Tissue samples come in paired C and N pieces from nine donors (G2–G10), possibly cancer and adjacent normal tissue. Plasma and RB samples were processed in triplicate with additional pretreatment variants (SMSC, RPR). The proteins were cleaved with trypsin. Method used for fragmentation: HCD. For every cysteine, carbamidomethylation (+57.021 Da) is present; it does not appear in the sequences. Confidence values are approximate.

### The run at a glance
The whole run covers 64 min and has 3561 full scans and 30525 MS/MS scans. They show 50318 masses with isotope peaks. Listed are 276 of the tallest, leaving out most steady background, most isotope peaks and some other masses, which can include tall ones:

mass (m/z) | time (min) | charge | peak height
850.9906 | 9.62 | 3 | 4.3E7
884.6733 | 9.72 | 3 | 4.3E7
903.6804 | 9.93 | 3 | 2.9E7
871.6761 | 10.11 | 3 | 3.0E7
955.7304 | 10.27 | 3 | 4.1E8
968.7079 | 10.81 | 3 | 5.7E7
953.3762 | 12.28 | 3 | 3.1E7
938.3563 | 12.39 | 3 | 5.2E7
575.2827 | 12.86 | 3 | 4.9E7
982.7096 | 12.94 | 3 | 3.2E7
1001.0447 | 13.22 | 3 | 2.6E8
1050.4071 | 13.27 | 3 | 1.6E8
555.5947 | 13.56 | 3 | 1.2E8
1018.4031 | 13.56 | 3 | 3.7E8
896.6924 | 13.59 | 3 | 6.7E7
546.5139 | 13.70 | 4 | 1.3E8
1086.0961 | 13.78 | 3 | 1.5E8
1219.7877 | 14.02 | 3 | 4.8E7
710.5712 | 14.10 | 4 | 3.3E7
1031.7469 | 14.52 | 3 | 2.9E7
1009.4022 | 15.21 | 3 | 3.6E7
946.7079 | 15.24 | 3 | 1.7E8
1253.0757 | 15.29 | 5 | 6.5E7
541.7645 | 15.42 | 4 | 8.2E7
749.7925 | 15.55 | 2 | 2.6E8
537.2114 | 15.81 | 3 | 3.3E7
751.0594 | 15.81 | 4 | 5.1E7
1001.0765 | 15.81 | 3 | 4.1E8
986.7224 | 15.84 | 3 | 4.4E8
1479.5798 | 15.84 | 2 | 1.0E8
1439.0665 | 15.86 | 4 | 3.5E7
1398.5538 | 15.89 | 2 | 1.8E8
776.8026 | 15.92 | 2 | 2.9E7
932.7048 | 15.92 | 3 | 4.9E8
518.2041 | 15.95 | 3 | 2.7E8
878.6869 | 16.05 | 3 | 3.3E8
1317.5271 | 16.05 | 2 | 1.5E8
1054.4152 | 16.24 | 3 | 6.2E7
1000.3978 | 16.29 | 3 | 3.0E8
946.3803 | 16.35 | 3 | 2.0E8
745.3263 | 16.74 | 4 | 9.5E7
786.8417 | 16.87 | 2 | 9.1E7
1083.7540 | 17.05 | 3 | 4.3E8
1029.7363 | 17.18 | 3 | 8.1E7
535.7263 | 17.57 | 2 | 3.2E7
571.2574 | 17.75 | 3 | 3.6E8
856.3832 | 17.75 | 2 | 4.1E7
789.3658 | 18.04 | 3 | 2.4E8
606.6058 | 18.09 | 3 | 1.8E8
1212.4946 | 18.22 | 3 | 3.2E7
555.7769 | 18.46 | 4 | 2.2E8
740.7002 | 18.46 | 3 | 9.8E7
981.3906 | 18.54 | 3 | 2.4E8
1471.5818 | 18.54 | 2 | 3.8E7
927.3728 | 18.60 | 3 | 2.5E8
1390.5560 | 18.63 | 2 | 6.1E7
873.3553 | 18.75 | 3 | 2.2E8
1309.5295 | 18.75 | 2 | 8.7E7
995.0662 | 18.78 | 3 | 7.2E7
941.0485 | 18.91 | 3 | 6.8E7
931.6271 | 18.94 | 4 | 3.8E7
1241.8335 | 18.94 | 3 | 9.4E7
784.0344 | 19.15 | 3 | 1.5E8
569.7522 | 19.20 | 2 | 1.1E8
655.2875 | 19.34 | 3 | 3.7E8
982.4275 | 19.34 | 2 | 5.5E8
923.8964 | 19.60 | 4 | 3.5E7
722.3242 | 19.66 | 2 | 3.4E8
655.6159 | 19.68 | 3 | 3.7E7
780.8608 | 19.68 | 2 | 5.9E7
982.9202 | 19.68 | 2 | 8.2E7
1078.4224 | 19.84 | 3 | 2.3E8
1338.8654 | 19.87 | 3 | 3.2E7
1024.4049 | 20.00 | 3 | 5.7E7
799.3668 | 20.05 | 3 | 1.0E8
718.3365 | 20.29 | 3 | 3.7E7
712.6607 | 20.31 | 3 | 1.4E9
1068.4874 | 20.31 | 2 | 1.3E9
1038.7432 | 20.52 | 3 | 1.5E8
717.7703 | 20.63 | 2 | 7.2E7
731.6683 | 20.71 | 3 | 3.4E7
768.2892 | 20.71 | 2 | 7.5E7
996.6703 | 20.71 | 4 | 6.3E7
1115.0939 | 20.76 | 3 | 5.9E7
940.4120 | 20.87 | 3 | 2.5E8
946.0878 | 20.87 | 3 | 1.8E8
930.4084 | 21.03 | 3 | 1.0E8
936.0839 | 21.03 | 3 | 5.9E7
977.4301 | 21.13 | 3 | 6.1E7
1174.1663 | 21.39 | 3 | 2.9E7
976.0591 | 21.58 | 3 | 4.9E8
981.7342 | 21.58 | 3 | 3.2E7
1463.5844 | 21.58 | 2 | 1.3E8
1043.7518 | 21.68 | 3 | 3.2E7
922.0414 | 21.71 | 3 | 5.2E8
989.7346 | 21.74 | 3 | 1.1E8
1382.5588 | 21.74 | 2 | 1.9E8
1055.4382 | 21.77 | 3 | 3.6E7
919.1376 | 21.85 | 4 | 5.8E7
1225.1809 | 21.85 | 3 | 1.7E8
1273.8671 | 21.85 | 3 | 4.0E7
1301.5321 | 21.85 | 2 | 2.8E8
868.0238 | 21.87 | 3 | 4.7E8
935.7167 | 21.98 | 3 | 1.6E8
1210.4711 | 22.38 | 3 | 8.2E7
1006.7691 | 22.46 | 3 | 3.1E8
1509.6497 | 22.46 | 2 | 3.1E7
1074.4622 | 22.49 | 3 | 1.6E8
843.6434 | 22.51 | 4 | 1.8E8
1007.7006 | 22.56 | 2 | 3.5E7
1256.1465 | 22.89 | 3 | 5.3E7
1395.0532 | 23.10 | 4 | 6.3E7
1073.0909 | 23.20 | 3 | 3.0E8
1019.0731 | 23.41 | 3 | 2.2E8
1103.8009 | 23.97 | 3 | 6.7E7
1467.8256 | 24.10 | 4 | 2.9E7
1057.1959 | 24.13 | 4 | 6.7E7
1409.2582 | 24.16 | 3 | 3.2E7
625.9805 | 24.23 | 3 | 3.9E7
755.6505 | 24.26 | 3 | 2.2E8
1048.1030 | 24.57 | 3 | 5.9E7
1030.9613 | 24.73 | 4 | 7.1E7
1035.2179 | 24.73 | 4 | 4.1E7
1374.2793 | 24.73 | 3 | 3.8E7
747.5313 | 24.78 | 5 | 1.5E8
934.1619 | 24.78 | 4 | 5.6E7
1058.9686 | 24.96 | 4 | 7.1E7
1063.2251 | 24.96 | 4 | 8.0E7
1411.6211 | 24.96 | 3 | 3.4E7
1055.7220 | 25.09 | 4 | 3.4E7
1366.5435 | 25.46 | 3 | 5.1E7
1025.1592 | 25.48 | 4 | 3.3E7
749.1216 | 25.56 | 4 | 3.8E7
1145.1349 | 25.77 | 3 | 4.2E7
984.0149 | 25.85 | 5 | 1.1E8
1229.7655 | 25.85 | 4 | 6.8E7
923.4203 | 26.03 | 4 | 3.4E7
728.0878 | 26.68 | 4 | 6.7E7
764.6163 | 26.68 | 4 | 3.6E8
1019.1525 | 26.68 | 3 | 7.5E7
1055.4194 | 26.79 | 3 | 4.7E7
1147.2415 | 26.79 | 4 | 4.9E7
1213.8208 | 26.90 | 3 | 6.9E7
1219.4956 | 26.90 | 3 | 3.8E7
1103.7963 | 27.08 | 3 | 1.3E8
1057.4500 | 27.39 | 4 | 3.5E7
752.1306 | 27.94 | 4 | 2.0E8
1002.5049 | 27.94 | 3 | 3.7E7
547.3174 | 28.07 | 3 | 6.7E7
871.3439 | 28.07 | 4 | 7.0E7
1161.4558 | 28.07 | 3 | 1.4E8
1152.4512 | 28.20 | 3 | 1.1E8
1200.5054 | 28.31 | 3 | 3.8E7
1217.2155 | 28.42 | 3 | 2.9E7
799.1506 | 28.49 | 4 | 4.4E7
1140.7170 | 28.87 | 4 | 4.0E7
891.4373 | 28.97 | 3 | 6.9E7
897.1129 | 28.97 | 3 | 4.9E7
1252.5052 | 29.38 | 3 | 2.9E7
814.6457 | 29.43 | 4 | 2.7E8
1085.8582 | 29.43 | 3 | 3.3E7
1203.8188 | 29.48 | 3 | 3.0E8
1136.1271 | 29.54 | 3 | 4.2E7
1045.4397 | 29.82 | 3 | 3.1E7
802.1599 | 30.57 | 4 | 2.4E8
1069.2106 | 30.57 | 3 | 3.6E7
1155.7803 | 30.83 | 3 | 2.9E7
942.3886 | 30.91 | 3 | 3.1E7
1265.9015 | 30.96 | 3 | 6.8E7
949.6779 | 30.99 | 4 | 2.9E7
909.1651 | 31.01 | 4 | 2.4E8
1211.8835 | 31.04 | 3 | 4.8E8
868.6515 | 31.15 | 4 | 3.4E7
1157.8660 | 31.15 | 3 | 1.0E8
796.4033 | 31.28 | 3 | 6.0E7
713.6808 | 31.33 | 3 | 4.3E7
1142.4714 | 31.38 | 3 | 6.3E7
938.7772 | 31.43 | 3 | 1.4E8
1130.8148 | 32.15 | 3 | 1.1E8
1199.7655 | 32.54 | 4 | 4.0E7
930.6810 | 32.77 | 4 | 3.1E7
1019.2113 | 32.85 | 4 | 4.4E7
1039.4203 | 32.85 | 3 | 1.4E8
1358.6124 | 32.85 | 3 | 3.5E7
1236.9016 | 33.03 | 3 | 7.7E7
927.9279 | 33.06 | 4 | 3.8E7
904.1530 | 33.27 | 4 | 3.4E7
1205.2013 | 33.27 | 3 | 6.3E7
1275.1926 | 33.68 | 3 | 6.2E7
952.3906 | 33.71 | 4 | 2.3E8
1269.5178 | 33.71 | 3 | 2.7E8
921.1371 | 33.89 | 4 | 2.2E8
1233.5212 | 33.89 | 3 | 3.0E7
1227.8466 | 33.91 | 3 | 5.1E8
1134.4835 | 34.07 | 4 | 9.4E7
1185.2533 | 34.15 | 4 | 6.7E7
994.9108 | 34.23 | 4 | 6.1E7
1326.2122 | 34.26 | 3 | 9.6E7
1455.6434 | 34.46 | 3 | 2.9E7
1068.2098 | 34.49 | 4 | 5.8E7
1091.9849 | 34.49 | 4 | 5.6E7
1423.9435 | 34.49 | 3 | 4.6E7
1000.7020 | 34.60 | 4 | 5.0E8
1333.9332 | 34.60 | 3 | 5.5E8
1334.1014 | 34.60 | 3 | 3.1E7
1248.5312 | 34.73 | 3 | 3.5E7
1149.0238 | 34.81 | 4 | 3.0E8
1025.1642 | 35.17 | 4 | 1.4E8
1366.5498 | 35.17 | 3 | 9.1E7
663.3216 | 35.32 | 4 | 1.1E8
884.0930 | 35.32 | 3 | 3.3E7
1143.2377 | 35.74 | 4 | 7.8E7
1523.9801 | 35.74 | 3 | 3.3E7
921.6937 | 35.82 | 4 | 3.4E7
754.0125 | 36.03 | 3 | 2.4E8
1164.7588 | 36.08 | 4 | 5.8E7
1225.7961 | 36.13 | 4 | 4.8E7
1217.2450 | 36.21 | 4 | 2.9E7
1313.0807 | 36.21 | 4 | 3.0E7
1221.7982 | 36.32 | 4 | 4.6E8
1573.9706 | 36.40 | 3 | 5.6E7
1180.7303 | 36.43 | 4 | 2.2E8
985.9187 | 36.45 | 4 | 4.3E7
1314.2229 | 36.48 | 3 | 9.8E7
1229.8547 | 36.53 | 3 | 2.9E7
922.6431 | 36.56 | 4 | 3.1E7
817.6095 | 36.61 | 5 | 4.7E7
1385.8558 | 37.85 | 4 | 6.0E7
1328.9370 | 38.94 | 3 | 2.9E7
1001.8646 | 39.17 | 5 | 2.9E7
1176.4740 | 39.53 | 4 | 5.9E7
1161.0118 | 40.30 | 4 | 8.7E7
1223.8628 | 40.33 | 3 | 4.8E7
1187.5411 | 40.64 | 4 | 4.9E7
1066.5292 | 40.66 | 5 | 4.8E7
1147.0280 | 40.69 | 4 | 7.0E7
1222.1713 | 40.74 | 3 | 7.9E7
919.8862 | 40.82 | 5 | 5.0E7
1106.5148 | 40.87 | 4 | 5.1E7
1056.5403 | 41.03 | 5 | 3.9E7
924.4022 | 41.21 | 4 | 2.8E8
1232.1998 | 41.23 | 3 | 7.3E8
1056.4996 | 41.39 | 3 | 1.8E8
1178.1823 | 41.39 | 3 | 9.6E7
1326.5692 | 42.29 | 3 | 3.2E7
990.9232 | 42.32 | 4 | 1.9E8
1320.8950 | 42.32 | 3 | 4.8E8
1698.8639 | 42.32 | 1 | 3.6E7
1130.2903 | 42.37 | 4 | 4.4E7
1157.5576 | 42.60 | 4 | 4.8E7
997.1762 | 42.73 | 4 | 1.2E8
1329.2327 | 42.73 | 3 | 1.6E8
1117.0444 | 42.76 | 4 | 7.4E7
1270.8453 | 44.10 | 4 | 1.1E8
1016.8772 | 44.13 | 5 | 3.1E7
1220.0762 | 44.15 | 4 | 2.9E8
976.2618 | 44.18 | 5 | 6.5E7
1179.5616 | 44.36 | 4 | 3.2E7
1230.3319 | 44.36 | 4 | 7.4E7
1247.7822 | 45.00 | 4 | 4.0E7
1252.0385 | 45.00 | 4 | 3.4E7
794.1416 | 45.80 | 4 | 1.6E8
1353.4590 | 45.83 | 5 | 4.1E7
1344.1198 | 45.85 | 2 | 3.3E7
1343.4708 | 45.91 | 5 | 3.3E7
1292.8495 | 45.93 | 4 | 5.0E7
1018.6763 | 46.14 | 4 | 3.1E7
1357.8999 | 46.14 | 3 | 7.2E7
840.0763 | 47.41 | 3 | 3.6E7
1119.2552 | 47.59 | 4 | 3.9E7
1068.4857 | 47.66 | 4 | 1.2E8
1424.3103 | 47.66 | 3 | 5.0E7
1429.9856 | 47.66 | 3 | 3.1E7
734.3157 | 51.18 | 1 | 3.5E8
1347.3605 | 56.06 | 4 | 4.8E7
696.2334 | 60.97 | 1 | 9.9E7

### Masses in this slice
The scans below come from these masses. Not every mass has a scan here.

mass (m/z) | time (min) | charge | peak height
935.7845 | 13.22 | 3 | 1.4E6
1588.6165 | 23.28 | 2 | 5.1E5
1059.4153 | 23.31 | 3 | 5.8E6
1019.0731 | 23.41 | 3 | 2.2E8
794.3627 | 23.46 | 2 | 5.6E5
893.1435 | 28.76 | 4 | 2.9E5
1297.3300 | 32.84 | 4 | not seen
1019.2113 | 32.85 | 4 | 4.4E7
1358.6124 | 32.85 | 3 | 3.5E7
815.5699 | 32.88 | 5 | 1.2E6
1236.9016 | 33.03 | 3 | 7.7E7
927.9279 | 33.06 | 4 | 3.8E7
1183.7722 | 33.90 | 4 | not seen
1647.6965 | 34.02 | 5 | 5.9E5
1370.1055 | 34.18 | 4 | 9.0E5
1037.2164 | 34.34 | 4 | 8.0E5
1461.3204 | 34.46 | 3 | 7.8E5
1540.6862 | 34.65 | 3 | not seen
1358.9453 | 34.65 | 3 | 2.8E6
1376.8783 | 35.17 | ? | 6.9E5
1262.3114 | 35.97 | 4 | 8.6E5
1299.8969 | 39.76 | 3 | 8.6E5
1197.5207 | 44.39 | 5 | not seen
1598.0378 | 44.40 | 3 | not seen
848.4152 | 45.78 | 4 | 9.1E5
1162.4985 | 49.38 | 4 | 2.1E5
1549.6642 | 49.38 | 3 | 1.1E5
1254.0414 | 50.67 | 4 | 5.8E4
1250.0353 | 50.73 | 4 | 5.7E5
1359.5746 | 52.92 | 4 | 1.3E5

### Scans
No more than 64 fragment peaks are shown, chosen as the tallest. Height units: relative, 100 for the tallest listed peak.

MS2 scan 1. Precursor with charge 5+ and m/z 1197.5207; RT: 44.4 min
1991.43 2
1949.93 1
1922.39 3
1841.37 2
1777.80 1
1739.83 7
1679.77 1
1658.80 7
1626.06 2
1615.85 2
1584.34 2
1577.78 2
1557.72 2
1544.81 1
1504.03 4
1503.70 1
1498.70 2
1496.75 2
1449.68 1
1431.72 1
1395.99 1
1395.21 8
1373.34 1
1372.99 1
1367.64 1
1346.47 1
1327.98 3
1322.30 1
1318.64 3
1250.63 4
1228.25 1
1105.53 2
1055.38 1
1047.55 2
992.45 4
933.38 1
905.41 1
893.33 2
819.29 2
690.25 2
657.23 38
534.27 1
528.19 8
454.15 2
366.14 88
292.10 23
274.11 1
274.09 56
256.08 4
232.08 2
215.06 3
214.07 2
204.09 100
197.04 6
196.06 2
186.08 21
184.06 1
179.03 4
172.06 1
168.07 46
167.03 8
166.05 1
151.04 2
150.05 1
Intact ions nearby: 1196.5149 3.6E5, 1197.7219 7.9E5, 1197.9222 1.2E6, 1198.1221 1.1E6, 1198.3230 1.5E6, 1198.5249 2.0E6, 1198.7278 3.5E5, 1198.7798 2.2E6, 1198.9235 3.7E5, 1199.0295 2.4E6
Ion assignments:
534.27 → y4
905.41 → y7
992.45 → y8
1105.53 → y9
1318.64 → y11
1431.72 → y12
1544.81 → y13
1615.85 → y14
168.07 → oxonium HexNAc-2H2O
186.08 → oxonium HexNAc-H2O
204.09 → oxonium HexNAc
274.09 → oxonium NeuAc-H2O
292.10 → oxonium NeuAc
366.14 → oxonium HexHexNAc
528.19 → oxonium Hex2HexNAc
657.23 → oxonium HexHexNAcNeuAc
1395.21 → Y1^2+
1496.75 → Y2^2+
1577.78 → Y3^2+
1658.80 → Y4^2+
1739.83 → Y5^2+
Suggested sequence: GTGNDTVLNVALLNVISNQECNIK with an N-glycan of about 3397 Da, composition not settled
Reliability: 0.90
Alternatives: none

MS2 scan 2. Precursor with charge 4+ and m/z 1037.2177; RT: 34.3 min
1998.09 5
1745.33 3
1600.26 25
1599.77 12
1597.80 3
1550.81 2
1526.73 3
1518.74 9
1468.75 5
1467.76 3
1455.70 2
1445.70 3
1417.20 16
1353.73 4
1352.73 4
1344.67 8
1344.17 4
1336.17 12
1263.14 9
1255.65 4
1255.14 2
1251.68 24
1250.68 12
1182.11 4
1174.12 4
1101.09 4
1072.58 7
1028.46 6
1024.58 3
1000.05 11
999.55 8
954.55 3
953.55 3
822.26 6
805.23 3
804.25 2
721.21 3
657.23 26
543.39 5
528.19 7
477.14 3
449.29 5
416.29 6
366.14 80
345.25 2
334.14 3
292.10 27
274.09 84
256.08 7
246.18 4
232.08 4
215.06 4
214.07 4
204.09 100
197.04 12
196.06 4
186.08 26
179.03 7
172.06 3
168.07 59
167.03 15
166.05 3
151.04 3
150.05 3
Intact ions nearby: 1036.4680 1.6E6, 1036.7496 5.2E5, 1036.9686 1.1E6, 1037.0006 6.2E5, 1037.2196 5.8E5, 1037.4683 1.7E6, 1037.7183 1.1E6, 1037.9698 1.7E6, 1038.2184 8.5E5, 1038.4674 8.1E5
Ion assignments: no assignments
Suggested sequence: no reliable match

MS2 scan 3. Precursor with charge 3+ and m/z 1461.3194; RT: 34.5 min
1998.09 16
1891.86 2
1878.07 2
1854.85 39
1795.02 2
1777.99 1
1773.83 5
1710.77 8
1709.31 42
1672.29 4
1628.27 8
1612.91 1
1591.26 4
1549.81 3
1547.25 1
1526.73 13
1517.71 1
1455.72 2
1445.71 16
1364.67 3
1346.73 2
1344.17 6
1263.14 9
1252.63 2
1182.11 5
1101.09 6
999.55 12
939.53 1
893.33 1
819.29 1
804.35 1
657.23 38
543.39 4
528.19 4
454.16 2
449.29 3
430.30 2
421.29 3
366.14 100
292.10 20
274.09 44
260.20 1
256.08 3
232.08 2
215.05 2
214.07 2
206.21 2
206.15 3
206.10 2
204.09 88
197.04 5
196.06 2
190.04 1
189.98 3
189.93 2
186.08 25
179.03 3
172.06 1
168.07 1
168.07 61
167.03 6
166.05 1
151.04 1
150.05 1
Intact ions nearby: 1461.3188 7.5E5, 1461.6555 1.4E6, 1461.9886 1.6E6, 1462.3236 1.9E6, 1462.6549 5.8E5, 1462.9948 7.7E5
Ion assignments:
260.20 → y2
430.30 → y4
543.39 → y5
1346.73 → y12
449.29 → b4
1252.63 → b11
421.29 → a4
168.07 → oxonium HexNAc-2H2O
186.08 → oxonium HexNAc-H2O
204.09 → oxonium HexNAc
274.09 → oxonium NeuAc-H2O
292.10 → oxonium NeuAc
366.14 → oxonium HexHexNAc
528.19 → oxonium Hex2HexNAc
657.23 → oxonium HexHexNAcNeuAc
999.55 → Y1^2+
1101.09 → Y2^2+
1182.11 → Y3^2+
1263.14 → Y4^2+
1344.17 → Y5^2+
1795.02 → Y0
1998.09 → Y1
Suggested sequence: VVLHPNYSQVDIGLIK with an N-glycan of about 2587 Da, composition not settled
Reliability: 0.90
Alternatives: none

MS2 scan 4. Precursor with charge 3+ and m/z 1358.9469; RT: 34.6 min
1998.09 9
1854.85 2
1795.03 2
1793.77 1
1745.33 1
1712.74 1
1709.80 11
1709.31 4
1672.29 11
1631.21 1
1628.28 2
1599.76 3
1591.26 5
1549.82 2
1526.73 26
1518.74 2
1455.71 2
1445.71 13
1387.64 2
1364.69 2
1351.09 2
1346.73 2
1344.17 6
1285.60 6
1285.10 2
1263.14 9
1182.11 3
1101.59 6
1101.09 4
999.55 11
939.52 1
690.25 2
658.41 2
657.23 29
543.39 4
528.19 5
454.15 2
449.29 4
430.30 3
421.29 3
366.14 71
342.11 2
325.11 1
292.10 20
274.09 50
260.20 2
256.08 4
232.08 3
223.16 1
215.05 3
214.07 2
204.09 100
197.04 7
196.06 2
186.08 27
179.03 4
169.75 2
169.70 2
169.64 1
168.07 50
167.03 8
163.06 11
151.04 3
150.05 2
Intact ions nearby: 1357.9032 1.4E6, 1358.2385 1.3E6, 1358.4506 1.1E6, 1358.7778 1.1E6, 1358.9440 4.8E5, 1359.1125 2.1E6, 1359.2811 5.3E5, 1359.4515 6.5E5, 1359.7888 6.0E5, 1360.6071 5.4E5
Ion assignments:
260.20 → y2
430.30 → y4
543.39 → y5
658.41 → y6
1346.73 → y12
449.29 → b4
421.29 → a4
168.07 → oxonium HexNAc-2H2O
186.08 → oxonium HexNAc-H2O
204.09 → oxonium HexNAc
274.09 → oxonium NeuAc-H2O
292.10 → oxonium NeuAc
366.14 → oxonium HexHexNAc
528.19 → oxonium Hex2HexNAc
657.23 → oxonium HexHexNAcNeuAc
999.55 → Y1^2+
1101.09 → Y2^2+
1182.11 → Y3^2+
1263.14 → Y4^2+
1344.17 → Y5^2+
1998.09 → Y1
1101.59 → Y2^2+ isotope
Suggested sequence: VVLHPN[Glycan:HexNAc5Hex6NeuAc1]YSQVDIGLIK via the M+1 peak
Reliability: 0.90
Alternatives: none

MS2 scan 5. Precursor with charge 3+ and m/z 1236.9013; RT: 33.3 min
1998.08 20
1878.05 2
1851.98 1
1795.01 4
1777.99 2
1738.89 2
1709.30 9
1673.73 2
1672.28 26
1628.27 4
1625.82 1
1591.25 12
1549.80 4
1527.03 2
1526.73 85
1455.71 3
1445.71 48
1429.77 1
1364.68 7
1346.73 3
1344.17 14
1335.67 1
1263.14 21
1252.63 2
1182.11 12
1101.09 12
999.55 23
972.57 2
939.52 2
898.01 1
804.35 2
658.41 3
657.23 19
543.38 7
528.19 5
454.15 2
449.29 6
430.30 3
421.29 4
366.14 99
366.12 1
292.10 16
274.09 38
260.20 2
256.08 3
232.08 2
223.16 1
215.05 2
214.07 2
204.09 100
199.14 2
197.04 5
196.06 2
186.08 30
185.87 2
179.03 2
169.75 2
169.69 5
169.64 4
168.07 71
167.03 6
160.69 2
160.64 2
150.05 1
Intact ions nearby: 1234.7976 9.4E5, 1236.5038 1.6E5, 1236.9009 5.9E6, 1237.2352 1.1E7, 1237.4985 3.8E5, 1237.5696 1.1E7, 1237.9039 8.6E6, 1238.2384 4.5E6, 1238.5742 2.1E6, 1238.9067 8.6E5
Ion assignments:
260.20 → y2
430.30 → y4
543.38 → y5
658.41 → y6
972.57 → y9
1346.73 → y12
199.14 → b2
449.29 → b4
1252.63 → b11
421.29 → a4
168.07 → oxonium HexNAc-2H2O
186.08 → oxonium HexNAc-H2O
204.09 → oxonium HexNAc
274.09 → oxonium NeuAc-H2O
292.10 → oxonium NeuAc
366.14 → oxonium HexHexNAc
528.19 → oxonium Hex2HexNAc
657.23 → oxonium HexHexNAcNeuAc
898.01 → Y0^2+
999.55 → Y1^2+
1101.09 → Y2^2+
1182.11 → Y3^2+
1263.14 → Y4^2+
1344.17 → Y5^2+
1795.01 → Y0
1998.08 → Y1
Suggested sequence: VVLHPN[Glycan:HexNAc4Hex5NeuAc1]YSQVDIGLIK
Reliability: 0.90
Alternatives: none

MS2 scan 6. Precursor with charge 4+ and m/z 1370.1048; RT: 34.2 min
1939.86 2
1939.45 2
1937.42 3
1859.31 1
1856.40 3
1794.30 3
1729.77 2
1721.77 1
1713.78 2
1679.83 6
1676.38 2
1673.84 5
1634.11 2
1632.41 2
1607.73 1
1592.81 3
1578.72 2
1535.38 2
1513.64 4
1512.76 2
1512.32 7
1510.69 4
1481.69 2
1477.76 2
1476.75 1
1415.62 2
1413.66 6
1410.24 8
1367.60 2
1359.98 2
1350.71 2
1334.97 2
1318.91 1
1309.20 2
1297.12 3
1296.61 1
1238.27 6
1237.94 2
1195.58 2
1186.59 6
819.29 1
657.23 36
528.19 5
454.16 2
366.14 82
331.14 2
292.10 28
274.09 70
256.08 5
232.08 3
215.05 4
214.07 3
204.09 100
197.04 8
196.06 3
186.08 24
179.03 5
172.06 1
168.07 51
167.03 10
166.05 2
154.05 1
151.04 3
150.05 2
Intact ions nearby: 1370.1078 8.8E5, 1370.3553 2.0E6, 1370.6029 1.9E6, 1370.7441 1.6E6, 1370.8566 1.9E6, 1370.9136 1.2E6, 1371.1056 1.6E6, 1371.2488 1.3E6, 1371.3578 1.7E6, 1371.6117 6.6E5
Ion assignments: no assignments
Suggested sequence: no confident match

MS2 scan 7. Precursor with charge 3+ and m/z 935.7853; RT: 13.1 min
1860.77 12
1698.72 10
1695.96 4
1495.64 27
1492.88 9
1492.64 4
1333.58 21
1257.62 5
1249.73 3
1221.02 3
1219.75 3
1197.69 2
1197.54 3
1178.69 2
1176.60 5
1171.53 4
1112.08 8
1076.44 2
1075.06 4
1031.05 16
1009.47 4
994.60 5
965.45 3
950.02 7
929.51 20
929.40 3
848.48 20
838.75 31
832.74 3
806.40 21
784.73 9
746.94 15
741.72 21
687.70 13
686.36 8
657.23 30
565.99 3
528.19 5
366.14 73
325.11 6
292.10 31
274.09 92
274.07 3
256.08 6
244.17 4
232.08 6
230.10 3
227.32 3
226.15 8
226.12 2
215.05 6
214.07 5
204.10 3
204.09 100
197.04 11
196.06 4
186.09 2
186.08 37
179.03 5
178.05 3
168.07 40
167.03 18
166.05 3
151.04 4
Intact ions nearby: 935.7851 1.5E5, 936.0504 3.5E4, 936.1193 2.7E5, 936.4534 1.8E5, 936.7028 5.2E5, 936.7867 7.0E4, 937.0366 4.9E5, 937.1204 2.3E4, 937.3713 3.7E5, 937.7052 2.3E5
Ion assignments: no assignments
Suggested sequence: unknown

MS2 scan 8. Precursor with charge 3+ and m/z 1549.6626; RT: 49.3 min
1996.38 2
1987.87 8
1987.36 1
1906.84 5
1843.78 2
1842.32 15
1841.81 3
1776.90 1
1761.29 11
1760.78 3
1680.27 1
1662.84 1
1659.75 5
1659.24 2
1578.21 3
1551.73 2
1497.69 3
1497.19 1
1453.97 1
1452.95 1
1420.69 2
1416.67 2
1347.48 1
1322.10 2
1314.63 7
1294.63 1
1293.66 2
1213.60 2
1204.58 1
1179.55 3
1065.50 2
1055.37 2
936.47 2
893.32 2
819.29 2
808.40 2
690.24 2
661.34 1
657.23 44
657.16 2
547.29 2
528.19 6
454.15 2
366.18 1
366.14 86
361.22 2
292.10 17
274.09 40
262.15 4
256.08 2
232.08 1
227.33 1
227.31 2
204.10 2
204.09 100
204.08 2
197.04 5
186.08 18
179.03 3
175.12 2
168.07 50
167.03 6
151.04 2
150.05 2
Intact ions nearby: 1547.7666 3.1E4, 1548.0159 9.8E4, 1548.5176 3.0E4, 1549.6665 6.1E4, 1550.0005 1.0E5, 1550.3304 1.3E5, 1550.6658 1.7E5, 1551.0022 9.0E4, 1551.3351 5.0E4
Ion assignments:
175.12 → y1
262.15 → y2
361.22 → y3
547.29 → y4
661.34 → y5
808.40 → y6
936.47 → y7
1065.50 → y8
1179.55 → y9
1420.69 → y11
168.07 → oxonium HexNAc-2H2O
186.08 → oxonium HexNAc-H2O
204.09 → oxonium HexNAc
274.09 → oxonium NeuAc-H2O
292.10 → oxonium NeuAc
366.14 → oxonium HexHexNAc
528.19 → oxonium Hex2HexNAc
657.23 → oxonium HexHexNAcNeuAc
1314.63 → Y1^2+
1497.19 → Y3^2+
1578.21 → Y4^2+
1659.24 → Y5^2+
1497.69 → Y3^2+ isotope
1659.75 → Y5^2+ isotope
Suggested sequence: M[Oxidation]LNTSSLLEQLNEQFNWVSR, glycosylated (about 2222 Da of glycan, composition uncertain)
Reliability: 0.90
Alternatives: none

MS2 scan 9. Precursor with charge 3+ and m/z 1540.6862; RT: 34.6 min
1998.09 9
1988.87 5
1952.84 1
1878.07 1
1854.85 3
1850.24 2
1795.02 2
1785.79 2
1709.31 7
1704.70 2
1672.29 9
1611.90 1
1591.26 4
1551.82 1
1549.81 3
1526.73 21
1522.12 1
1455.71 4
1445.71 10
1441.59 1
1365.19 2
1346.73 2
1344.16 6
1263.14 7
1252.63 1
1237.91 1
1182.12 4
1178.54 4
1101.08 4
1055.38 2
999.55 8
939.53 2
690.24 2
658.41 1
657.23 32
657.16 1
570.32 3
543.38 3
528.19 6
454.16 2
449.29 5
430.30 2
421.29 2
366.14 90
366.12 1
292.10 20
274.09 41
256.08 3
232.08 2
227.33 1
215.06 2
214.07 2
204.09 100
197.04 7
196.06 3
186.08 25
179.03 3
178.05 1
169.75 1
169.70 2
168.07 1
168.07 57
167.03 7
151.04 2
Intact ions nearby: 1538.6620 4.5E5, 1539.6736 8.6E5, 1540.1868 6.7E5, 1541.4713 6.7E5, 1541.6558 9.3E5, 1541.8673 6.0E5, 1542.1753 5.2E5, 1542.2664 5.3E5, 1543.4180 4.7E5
Ion assignments:
430.30 → y4
543.38 → y5
658.41 → y6
1346.73 → y12
449.29 → b4
1252.63 → b11
421.29 → a4
168.07 → oxonium HexNAc-2H2O
186.08 → oxonium HexNAc-H2O
204.09 → oxonium HexNAc
366.14 → oxonium HexHexNAc
528.19 → oxonium Hex2HexNAc
999.55 → Y1^2+
1101.08 → Y2^2+
1182.12 → Y3^2+
1263.14 → Y4^2+
1344.16 → Y5^2+
1795.02 → Y0
1998.09 → Y1
Suggested sequence: VVLHPNYSQVDIGLIK with an N-glycan of about 2823 Da, composition not settled, taking the precursor as the M+2 isotope peak
Reliability: 0.90
Alternatives: none

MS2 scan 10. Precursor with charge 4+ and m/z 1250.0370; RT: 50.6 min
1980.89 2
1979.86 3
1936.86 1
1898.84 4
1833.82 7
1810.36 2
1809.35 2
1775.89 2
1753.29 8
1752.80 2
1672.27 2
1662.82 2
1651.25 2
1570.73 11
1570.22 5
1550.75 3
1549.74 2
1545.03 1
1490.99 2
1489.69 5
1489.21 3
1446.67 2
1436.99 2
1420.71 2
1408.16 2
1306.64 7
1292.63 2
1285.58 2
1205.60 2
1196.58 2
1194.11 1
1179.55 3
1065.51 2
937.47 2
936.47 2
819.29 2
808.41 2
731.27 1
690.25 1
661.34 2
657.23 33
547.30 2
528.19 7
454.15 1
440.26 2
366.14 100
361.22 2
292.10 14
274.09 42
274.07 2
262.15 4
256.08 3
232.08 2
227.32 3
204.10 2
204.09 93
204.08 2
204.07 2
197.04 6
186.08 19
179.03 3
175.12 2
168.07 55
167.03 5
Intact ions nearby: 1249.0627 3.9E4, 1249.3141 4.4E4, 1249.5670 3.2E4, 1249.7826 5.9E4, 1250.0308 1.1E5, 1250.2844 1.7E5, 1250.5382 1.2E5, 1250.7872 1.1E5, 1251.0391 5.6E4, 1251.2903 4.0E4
Ion assignments:
175.12 → y1
262.15 → y2
361.22 → y3
547.30 → y4
661.34 → y5
808.41 → y6
936.47 → y7
1065.51 → y8
1179.55 → y9
1292.63 → y10
1549.74 → y12
1662.82 → y13
168.07 → oxonium HexNAc-2H2O
186.08 → oxonium HexNAc-H2O
204.09 → oxonium HexNAc
366.14 → oxonium HexHexNAc
528.19 → oxonium Hex2HexNAc
1306.64 → Y1^2+
1408.16 → Y2^2+
1489.21 → Y3^2+
1570.22 → Y4^2+
1651.25 → Y5^2+
937.47 → y7 isotope
1550.75 → y12 isotope
1570.73 → Y4^2+ isotope
Suggested sequence: MLNTSSLLEQLNEQFNWVSR plus an N-glycan near 2588 Da; its composition is open
Reliability: 0.90
Alternatives: none

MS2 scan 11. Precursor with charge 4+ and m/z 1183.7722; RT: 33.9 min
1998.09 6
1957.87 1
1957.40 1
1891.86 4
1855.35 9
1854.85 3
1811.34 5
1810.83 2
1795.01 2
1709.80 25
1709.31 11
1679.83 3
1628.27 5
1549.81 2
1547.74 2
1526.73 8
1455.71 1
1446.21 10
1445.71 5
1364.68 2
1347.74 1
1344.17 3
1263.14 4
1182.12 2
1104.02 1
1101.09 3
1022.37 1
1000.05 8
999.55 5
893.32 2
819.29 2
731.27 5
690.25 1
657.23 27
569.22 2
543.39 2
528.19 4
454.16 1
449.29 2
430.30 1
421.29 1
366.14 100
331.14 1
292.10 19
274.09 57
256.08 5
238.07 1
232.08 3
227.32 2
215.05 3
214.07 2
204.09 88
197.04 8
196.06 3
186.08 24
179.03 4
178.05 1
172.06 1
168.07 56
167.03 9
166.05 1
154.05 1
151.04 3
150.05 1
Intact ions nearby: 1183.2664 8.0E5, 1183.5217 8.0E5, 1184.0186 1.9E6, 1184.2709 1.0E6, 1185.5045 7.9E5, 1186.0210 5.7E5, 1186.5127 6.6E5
Ion assignments:
430.30 → y4
543.39 → y5
449.29 → b4
421.29 → a4
168.07 → oxonium HexNAc-2H2O
186.08 → oxonium HexNAc-H2O
204.09 → oxonium HexNAc
274.09 → oxonium NeuAc-H2O
292.10 → oxonium NeuAc
366.14 → oxonium HexHexNAc
528.19 → oxonium Hex2HexNAc
657.23 → oxonium HexHexNAcNeuAc
999.55 → Y1^2+
1101.09 → Y2^2+
1182.12 → Y3^2+
1263.14 → Y4^2+
1344.17 → Y5^2+
1795.01 → Y0
1998.09 → Y1
1000.05 → Y1^2+ isotope
Suggested sequence: VVLHPN[Glycan:HexNAc6Hex7NeuAc2]YSQVDIGLIK via the M+2 peak
Reliability: 0.90
Alternatives: none

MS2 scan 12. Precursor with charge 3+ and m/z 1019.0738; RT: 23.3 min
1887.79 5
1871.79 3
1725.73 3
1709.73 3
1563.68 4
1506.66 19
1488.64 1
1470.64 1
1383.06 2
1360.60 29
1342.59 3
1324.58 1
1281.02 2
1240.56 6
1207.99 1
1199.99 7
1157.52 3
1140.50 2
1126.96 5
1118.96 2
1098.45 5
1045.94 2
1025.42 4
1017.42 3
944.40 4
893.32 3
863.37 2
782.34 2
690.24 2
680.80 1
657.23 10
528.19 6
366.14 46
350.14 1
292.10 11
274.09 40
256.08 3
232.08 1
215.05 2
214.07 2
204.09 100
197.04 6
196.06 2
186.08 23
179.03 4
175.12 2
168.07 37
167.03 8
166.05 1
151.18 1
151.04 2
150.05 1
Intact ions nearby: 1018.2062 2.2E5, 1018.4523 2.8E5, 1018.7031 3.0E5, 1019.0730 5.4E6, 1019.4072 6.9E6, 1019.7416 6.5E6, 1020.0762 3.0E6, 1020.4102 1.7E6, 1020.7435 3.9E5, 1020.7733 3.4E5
Ion assignments: no assignments
Suggested sequence: unknown

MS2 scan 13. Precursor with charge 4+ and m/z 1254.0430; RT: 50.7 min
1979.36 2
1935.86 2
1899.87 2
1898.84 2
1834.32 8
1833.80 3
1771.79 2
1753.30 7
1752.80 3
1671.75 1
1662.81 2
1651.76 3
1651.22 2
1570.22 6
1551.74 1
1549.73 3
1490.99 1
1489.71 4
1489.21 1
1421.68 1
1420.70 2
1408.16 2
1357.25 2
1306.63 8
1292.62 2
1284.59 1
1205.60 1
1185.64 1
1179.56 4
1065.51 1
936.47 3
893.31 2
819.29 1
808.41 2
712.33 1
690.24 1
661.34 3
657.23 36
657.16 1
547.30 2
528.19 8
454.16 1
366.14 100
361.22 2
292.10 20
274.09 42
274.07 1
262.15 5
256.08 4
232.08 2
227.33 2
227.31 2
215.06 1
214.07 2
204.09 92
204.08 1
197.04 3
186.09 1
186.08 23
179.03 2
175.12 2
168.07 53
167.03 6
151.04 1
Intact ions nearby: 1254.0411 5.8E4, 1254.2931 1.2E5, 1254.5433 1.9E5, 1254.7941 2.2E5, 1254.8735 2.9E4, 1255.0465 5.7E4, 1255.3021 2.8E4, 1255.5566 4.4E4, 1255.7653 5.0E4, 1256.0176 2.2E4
Ion assignments:
175.12 → y1
262.15 → y2
361.22 → y3
547.30 → y4
661.34 → y5
808.41 → y6
936.47 → y7
1065.51 → y8
1179.56 → y9
1292.62 → y10
1420.70 → y11
1549.73 → y12
1662.81 → y13
168.07 → oxonium HexNAc-2H2O
186.08 → oxonium HexNAc-H2O
204.09 → oxonium HexNAc
366.14 → oxonium HexHexNAc
528.19 → oxonium Hex2HexNAc
1306.63 → Y1^2+
1408.16 → Y2^2+
1489.21 → Y3^2+
1570.22 → Y4^2+
1489.71 → Y3^2+ isotope
Suggested sequence: MLNTSSLLEQLNEQFNWVSR carrying about 2604 Da of N-glycan of unsettled composition
Reliability: 0.90
Alternatives: none

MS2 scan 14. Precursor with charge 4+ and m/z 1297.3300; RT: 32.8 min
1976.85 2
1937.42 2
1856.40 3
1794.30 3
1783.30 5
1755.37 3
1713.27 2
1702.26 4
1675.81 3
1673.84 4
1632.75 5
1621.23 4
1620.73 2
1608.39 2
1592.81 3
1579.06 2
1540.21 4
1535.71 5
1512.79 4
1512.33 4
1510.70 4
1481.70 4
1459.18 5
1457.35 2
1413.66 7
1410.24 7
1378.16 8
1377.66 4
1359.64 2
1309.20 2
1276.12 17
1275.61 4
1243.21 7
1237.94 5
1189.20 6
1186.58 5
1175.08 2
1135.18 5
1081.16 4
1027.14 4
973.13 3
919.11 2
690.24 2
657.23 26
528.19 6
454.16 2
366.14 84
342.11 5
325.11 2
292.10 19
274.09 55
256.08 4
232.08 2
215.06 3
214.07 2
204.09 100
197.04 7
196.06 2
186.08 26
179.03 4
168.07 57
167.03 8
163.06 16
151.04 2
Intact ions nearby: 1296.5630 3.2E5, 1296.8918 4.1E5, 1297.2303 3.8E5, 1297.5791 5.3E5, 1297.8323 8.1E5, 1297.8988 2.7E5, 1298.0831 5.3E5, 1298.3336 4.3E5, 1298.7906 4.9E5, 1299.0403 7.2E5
Ion assignments: no assignments
Suggested sequence: unknown

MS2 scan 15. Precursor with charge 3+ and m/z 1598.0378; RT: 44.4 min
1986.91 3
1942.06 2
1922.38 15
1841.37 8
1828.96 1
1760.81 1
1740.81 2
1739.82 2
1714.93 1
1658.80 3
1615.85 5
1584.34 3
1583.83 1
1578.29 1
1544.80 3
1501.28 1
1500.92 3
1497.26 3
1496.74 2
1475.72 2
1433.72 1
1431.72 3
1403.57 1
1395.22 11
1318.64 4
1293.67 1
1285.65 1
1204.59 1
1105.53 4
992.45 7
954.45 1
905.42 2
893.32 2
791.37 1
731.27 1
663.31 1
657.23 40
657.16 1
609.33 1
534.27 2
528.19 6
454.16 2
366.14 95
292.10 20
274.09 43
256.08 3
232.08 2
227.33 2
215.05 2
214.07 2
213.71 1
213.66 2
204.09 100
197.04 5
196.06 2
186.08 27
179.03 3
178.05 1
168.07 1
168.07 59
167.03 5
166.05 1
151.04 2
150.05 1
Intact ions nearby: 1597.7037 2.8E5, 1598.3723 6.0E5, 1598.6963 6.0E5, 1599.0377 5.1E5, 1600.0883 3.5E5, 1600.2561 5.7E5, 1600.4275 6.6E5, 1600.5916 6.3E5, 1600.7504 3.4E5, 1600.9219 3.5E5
Ion assignments:
534.27 → y4
663.31 → y5
791.37 → y6
905.42 → y7
992.45 → y8
1105.53 → y9
1204.59 → y10
1318.64 → y11
1431.72 → y12
1544.80 → y13
1615.85 → y14
1714.93 → y15
1828.96 → y16
1942.06 → y17
954.45 → b10-NH3
168.07 → oxonium HexNAc-2H2O
186.08 → oxonium HexNAc-H2O
204.09 → oxonium HexNAc
274.09 → oxonium NeuAc-H2O
292.10 → oxonium NeuAc
366.14 → oxonium HexHexNAc
528.19 → oxonium Hex2HexNAc
657.23 → oxonium HexHexNAcNeuAc
1293.67 → Y0^2+
1496.74 → Y2^2+
1658.80 → Y4^2+
1739.82 → Y5^2+
Suggested sequence: GTGN[Glycan:HexNAc4Hex5NeuAc2]DTVLNVALLNVISNQECNIK via the M+1 peak
Reliability: 0.90
Alternatives: none

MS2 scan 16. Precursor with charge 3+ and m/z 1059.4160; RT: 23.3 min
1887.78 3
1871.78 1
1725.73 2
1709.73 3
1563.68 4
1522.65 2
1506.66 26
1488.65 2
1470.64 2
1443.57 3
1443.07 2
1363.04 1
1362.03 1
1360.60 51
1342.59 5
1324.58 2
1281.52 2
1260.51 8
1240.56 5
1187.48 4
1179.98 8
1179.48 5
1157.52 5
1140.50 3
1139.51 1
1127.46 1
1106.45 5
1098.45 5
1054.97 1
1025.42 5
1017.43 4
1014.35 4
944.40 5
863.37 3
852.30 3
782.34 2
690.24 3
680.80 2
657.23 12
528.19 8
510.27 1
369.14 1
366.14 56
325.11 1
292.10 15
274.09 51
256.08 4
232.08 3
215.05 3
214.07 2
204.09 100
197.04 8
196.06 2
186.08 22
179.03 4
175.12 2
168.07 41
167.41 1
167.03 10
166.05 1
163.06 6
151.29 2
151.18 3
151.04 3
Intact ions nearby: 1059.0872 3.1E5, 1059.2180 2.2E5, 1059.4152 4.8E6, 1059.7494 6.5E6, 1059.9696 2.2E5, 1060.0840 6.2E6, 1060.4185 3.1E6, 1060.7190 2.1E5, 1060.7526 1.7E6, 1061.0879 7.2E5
Ion assignments:
175.12 → y1
510.27 → y4
369.14 → b3-H2O
168.07 → oxonium HexNAc-2H2O
186.08 → oxonium HexNAc-H2O
204.09 → oxonium HexNAc
274.09 → oxonium NeuAc-H2O
292.10 → oxonium NeuAc
366.14 → oxonium HexHexNAc
528.19 → oxonium Hex2HexNAc
657.23 → oxonium HexHexNAcNeuAc
680.80 → Y1^2+
782.34 → Y2^2+
863.37 → Y3^2+
944.40 → Y4^2+
1025.42 → Y5^2+
1157.52 → Y0
1360.60 → Y1
1506.66 → Y1+Fuc
1563.68 → Y2
1709.73 → Y2+Fuc
1725.73 → Y3
1887.78 → Y4
Suggested sequence: EEQFN[Glycan:HexNAc3Hex6Fuc1NeuAc1]STFR
Reliability: 0.90
Alternatives: none

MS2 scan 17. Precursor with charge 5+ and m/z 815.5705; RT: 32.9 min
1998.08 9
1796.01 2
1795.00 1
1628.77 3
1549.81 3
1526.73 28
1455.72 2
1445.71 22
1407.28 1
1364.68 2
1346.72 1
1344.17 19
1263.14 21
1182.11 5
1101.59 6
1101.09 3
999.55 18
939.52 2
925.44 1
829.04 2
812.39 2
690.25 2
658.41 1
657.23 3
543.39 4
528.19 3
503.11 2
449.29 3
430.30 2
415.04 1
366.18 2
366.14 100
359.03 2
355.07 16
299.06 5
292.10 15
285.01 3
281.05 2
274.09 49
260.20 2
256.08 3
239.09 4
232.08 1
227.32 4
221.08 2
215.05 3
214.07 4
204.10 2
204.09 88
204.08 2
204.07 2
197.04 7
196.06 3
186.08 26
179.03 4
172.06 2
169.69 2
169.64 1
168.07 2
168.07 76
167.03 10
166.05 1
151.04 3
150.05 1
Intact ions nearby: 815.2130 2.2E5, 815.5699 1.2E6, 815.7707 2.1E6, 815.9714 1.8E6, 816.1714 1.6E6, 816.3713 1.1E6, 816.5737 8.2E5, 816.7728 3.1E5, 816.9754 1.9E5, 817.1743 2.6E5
Ion assignments:
260.20 → y2
430.30 → y4
543.39 → y5
658.41 → y6
1346.72 → y12
449.29 → b4
168.07 → oxonium HexNAc-2H2O
186.08 → oxonium HexNAc-H2O
204.09 → oxonium HexNAc
274.09 → oxonium NeuAc-H2O
292.10 → oxonium NeuAc
366.14 → oxonium HexHexNAc
528.19 → oxonium Hex2HexNAc
657.23 → oxonium HexHexNAcNeuAc
999.55 → Y1^2+
1101.09 → Y2^2+
1182.11 → Y3^2+
1263.14 → Y4^2+
1344.17 → Y5^2+
1795.00 → Y0
1998.08 → Y1
1101.59 → Y2^2+ isotope
1796.01 → Y0 isotope
Suggested sequence: VVLHPN[Glycan:HexNAc5Hex6NeuAc1]YSQVDIGLIK
Reliability: 0.90
Alternatives: none

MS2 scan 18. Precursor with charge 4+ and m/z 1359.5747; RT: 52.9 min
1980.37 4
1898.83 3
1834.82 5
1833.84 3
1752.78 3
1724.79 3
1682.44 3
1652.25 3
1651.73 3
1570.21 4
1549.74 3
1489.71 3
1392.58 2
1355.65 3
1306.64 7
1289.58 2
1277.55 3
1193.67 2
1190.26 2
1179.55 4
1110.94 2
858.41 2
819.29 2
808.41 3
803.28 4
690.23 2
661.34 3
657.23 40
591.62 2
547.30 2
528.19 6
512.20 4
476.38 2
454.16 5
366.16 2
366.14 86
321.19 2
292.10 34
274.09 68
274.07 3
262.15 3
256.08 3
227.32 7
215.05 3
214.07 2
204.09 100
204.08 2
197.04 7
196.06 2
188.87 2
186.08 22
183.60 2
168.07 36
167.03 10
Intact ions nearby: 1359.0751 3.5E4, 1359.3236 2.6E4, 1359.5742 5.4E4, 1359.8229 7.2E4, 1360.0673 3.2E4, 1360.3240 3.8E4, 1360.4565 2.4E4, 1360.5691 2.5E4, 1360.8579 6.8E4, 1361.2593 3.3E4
Ion assignments:
262.15 → y2
547.30 → y4
661.34 → y5
808.41 → y6
1179.55 → y9
1549.74 → y12
168.07 → oxonium HexNAc-2H2O
186.08 → oxonium HexNAc-H2O
204.09 → oxonium HexNAc
366.14 → oxonium HexHexNAc
512.20 → oxonium HexHexNAcFuc
528.19 → oxonium Hex2HexNAc
1306.64 → Y1^2+
1570.21 → Y4^2+
Suggested sequence: MLNTSSLLEQLNEQFNWVSR plus an N-glycan near 3026 Da; its composition is open
Reliability: 0.90
Alternatives: none

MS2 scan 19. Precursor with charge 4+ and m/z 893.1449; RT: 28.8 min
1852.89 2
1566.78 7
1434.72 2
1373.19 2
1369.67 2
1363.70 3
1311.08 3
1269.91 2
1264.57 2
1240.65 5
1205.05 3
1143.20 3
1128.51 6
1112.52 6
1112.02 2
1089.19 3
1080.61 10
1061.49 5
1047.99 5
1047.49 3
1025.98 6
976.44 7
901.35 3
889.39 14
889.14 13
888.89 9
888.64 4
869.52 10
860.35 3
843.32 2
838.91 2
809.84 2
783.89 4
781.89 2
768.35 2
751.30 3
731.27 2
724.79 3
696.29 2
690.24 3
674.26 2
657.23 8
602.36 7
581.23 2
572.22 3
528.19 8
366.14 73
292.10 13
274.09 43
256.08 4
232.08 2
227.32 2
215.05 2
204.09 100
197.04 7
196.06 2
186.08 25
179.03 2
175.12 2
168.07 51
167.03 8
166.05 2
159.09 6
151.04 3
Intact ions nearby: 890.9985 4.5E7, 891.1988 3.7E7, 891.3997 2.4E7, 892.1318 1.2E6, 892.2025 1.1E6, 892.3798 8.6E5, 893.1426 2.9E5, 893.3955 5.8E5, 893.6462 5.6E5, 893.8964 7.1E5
Ion assignments:
175.12 → y1
602.36 → y6
869.52 → y9
1080.61 → y11
1240.65 → y12
1434.72 → y14
781.89 → y16^2+
838.91 → y17^2+
976.44 → y19^2+
1025.98 → y20^2+
1061.49 → y21^2+
1112.02 → y22^2+
1205.05 → y24^2+
860.35 → b7
581.23 → b9^2+
674.26 → b11^2+
724.79 → b12^2+
809.84 → b14^2+
696.29 → b6-NH3
843.32 → b7-NH3
572.22 → b9-H2O^2+
751.30 → b13-H2O^2+
888.64 → p-H2O^4+
888.89 → p-NH3^4+
159.09 → imm. W
889.14 → p-NH3^4+ isotope
889.39 → p-NH3^4+ 2nd isotope
1112.52 → y22^2+ isotope
Suggested sequence: QCRPNGM[Oxidation]WDGETAVCDNGAGHCPNPGISLGAVR
Reliability: 0.90
Alternatives: none

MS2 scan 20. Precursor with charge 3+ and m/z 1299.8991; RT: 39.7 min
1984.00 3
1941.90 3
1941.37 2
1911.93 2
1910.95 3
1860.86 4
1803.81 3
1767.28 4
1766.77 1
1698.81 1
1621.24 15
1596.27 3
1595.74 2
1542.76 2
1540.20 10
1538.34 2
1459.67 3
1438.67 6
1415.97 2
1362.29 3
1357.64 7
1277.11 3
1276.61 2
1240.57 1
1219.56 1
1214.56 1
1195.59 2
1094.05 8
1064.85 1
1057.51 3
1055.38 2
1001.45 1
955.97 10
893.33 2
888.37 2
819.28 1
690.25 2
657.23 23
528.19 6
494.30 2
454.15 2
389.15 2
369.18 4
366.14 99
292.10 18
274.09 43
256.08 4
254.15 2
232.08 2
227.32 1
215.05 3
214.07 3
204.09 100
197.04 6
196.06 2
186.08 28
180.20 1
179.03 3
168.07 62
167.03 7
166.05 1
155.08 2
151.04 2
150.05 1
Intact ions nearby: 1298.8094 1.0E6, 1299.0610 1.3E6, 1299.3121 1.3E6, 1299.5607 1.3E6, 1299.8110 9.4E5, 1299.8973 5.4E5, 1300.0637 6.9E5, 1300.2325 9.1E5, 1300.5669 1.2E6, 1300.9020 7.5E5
Ion assignments: no assignments
Suggested sequence: no reliable match

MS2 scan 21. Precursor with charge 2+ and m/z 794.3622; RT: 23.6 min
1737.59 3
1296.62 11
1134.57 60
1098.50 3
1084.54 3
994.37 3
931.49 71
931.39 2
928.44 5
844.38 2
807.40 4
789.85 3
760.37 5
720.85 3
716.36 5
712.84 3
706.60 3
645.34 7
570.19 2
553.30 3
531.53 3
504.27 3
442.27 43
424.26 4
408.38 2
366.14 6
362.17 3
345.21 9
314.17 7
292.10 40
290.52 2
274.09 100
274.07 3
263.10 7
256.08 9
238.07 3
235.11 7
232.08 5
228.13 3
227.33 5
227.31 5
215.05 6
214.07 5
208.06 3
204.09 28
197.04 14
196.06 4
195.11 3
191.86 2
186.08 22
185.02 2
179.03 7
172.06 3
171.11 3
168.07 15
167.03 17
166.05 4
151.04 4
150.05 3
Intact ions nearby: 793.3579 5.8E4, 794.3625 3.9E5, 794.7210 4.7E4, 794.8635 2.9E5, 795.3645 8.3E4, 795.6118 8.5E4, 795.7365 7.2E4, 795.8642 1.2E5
Ion assignments:
345.21 → y3
442.27 → y4
263.10 → b2
362.17 → b3
424.26 → y4-H2O
553.30 → y5-NH3
235.11 → a2
168.07 → oxonium HexNAc-2H2O
186.08 → oxonium HexNAc-H2O
204.09 → oxonium HexNAc
274.09 → oxonium NeuAc-H2O
292.10 → oxonium NeuAc
366.14 → oxonium HexHexNAc
931.49 → Y0
1134.57 → Y1
195.11 → int PP
228.13 → int VQ
Suggested sequence: DFVQPPT[Glycan:O-HexNAc1Hex1NeuAc1]K
Reliability: 0.90
Alternatives: none

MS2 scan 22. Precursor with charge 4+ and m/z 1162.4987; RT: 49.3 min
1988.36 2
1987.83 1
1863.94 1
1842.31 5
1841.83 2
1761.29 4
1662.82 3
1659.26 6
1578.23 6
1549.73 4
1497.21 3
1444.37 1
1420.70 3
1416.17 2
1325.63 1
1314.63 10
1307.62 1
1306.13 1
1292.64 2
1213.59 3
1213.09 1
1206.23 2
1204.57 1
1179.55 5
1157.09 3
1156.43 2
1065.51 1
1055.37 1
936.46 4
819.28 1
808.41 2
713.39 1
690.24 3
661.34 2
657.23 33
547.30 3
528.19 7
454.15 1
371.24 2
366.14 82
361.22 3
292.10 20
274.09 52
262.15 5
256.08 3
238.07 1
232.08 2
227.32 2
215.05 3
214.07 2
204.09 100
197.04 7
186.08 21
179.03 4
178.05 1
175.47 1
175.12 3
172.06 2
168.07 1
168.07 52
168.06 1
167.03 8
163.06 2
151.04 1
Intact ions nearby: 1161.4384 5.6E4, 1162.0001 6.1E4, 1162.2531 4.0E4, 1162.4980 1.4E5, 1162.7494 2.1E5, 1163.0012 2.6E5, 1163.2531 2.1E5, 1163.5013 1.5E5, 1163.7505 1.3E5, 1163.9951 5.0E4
Ion assignments:
175.12 → y1
262.15 → y2
361.22 → y3
547.30 → y4
661.34 → y5
808.41 → y6
936.46 → y7
1065.51 → y8
1179.55 → y9
1292.64 → y10
1420.70 → y11
1549.73 → y12
1662.82 → y13
168.07 → oxonium HexNAc-2H2O
186.08 → oxonium HexNAc-H2O
204.09 → oxonium HexNAc
274.09 → oxonium NeuAc-H2O
292.10 → oxonium NeuAc
366.14 → oxonium HexHexNAc
528.19 → oxonium Hex2HexNAc
657.23 → oxonium HexHexNAcNeuAc
1213.09 → Y0^2+
1314.63 → Y1^2+
1416.17 → Y2^2+
1578.23 → Y4^2+
1659.26 → Y5^2+
1213.59 → Y0^2+ isotope
Suggested sequence: M[Oxidation]LNTSSLLEQLNEQFNWVSR carrying about 2222 Da of N-glycan of unsettled composition
Reliability: 0.90
Alternatives: none

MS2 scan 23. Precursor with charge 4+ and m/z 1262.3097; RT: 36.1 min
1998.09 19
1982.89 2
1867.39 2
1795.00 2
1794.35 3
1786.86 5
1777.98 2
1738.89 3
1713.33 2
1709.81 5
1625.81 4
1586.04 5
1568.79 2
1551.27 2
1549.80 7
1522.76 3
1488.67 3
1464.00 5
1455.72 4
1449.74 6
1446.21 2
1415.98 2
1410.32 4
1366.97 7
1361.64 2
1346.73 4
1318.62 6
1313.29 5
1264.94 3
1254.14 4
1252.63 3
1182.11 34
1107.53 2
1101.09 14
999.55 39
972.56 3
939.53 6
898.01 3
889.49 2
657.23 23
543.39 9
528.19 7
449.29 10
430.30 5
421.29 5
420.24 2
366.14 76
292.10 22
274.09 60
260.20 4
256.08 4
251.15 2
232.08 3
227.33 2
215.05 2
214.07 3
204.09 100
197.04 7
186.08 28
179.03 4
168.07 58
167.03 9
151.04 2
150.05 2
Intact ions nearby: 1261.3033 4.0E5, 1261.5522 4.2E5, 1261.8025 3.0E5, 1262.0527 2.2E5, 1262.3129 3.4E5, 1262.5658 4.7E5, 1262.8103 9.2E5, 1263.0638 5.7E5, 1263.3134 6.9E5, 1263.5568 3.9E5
Ion assignments:
260.20 → y2
430.30 → y4
543.39 → y5
1346.73 → y12
449.29 → b4
1252.63 → b11
421.29 → a4
168.07 → oxonium HexNAc-2H2O
186.08 → oxonium HexNAc-H2O
204.09 → oxonium HexNAc
274.09 → oxonium NeuAc-H2O
292.10 → oxonium NeuAc
366.14 → oxonium HexHexNAc
528.19 → oxonium Hex2HexNAc
657.23 → oxonium HexHexNAcNeuAc
898.01 → Y0^2+
999.55 → Y1^2+
1101.09 → Y2^2+
1182.11 → Y3^2+
1795.00 → Y0
1998.09 → Y1
251.15 → int LH
Suggested sequence: VVLHPNYSQVDIGLIK plus an N-glycan near 3251 Da; its composition is open
Reliability: 0.90
Alternatives: none

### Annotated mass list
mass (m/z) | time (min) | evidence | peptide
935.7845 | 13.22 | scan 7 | no label
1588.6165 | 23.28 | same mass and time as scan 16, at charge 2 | EEQFN[Glycan:HexNAc3Hex6Fuc1NeuAc1]STFR
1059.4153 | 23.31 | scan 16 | EEQFN[Glycan:HexNAc3Hex6Fuc1NeuAc1]STFR
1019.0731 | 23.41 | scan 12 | no label
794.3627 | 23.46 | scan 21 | DFVQPPT[Glycan:O-HexNAc1Hex1NeuAc1]K
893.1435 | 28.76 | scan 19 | QCRPNGM[Oxidation]WDGETAVCDNGAGHCPNPGISLGAVR
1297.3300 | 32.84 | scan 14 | no label
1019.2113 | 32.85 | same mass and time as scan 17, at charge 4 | VVLHPN[Glycan:HexNAc5Hex6NeuAc1]YSQVDIGLIK
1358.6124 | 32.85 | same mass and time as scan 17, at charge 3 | VVLHPN[Glycan:HexNAc5Hex6NeuAc1]YSQVDIGLIK
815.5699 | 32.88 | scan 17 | VVLHPN[Glycan:HexNAc5Hex6NeuAc1]YSQVDIGLIK
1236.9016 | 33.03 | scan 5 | VVLHPN[Glycan:HexNAc4Hex5NeuAc1]YSQVDIGLIK
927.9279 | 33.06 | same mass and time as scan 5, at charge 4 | VVLHPN[Glycan:HexNAc4Hex5NeuAc1]YSQVDIGLIK
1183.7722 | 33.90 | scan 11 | VVLHPN[Glycan:HexNAc6Hex7NeuAc2]YSQVDIGLIK via the M+2 peak
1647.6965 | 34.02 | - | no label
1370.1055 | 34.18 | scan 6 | no label
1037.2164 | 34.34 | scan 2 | no label
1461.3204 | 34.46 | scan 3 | VVLHPNYSQVDIGLIK, glycosylated (about 2587 Da of glycan, composition uncertain)
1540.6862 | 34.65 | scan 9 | VVLHPNYSQVDIGLIK plus an N-glycan near 2823 Da; its composition is open, taking the precursor as the M+2 isotope peak
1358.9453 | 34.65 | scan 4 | VVLHPN[Glycan:HexNAc5Hex6NeuAc1]YSQVDIGLIK via the M+1 peak
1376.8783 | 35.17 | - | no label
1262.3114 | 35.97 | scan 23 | VVLHPNYSQVDIGLIK carrying about 3251 Da of N-glycan of unsettled composition
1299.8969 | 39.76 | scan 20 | no label
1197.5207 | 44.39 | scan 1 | GTGNDTVLNVALLNVISNQECNIK plus an N-glycan near 3397 Da; its composition is open
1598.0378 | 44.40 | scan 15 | GTGN[Glycan:HexNAc4Hex5NeuAc2]DTVLNVALLNVISNQECNIK via the M+1 peak
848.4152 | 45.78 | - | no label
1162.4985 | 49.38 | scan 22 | M[Oxidation]LNTSSLLEQLNEQFNWVSR, glycosylated (about 2222 Da of glycan, composition uncertain)
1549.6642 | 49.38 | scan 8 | M[Oxidation]LNTSSLLEQLNEQFNWVSR plus an N-glycan near 2222 Da; its composition is open
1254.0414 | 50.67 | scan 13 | MLNTSSLLEQLNEQFNWVSR carrying about 2604 Da of N-glycan of unsettled composition
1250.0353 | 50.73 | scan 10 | MLNTSSLLEQLNEQFNWVSR carrying about 2588 Da of N-glycan of unsettled composition
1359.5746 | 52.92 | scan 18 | MLNTSSLLEQLNEQFNWVSR with an N-glycan of about 3026 Da, composition not settled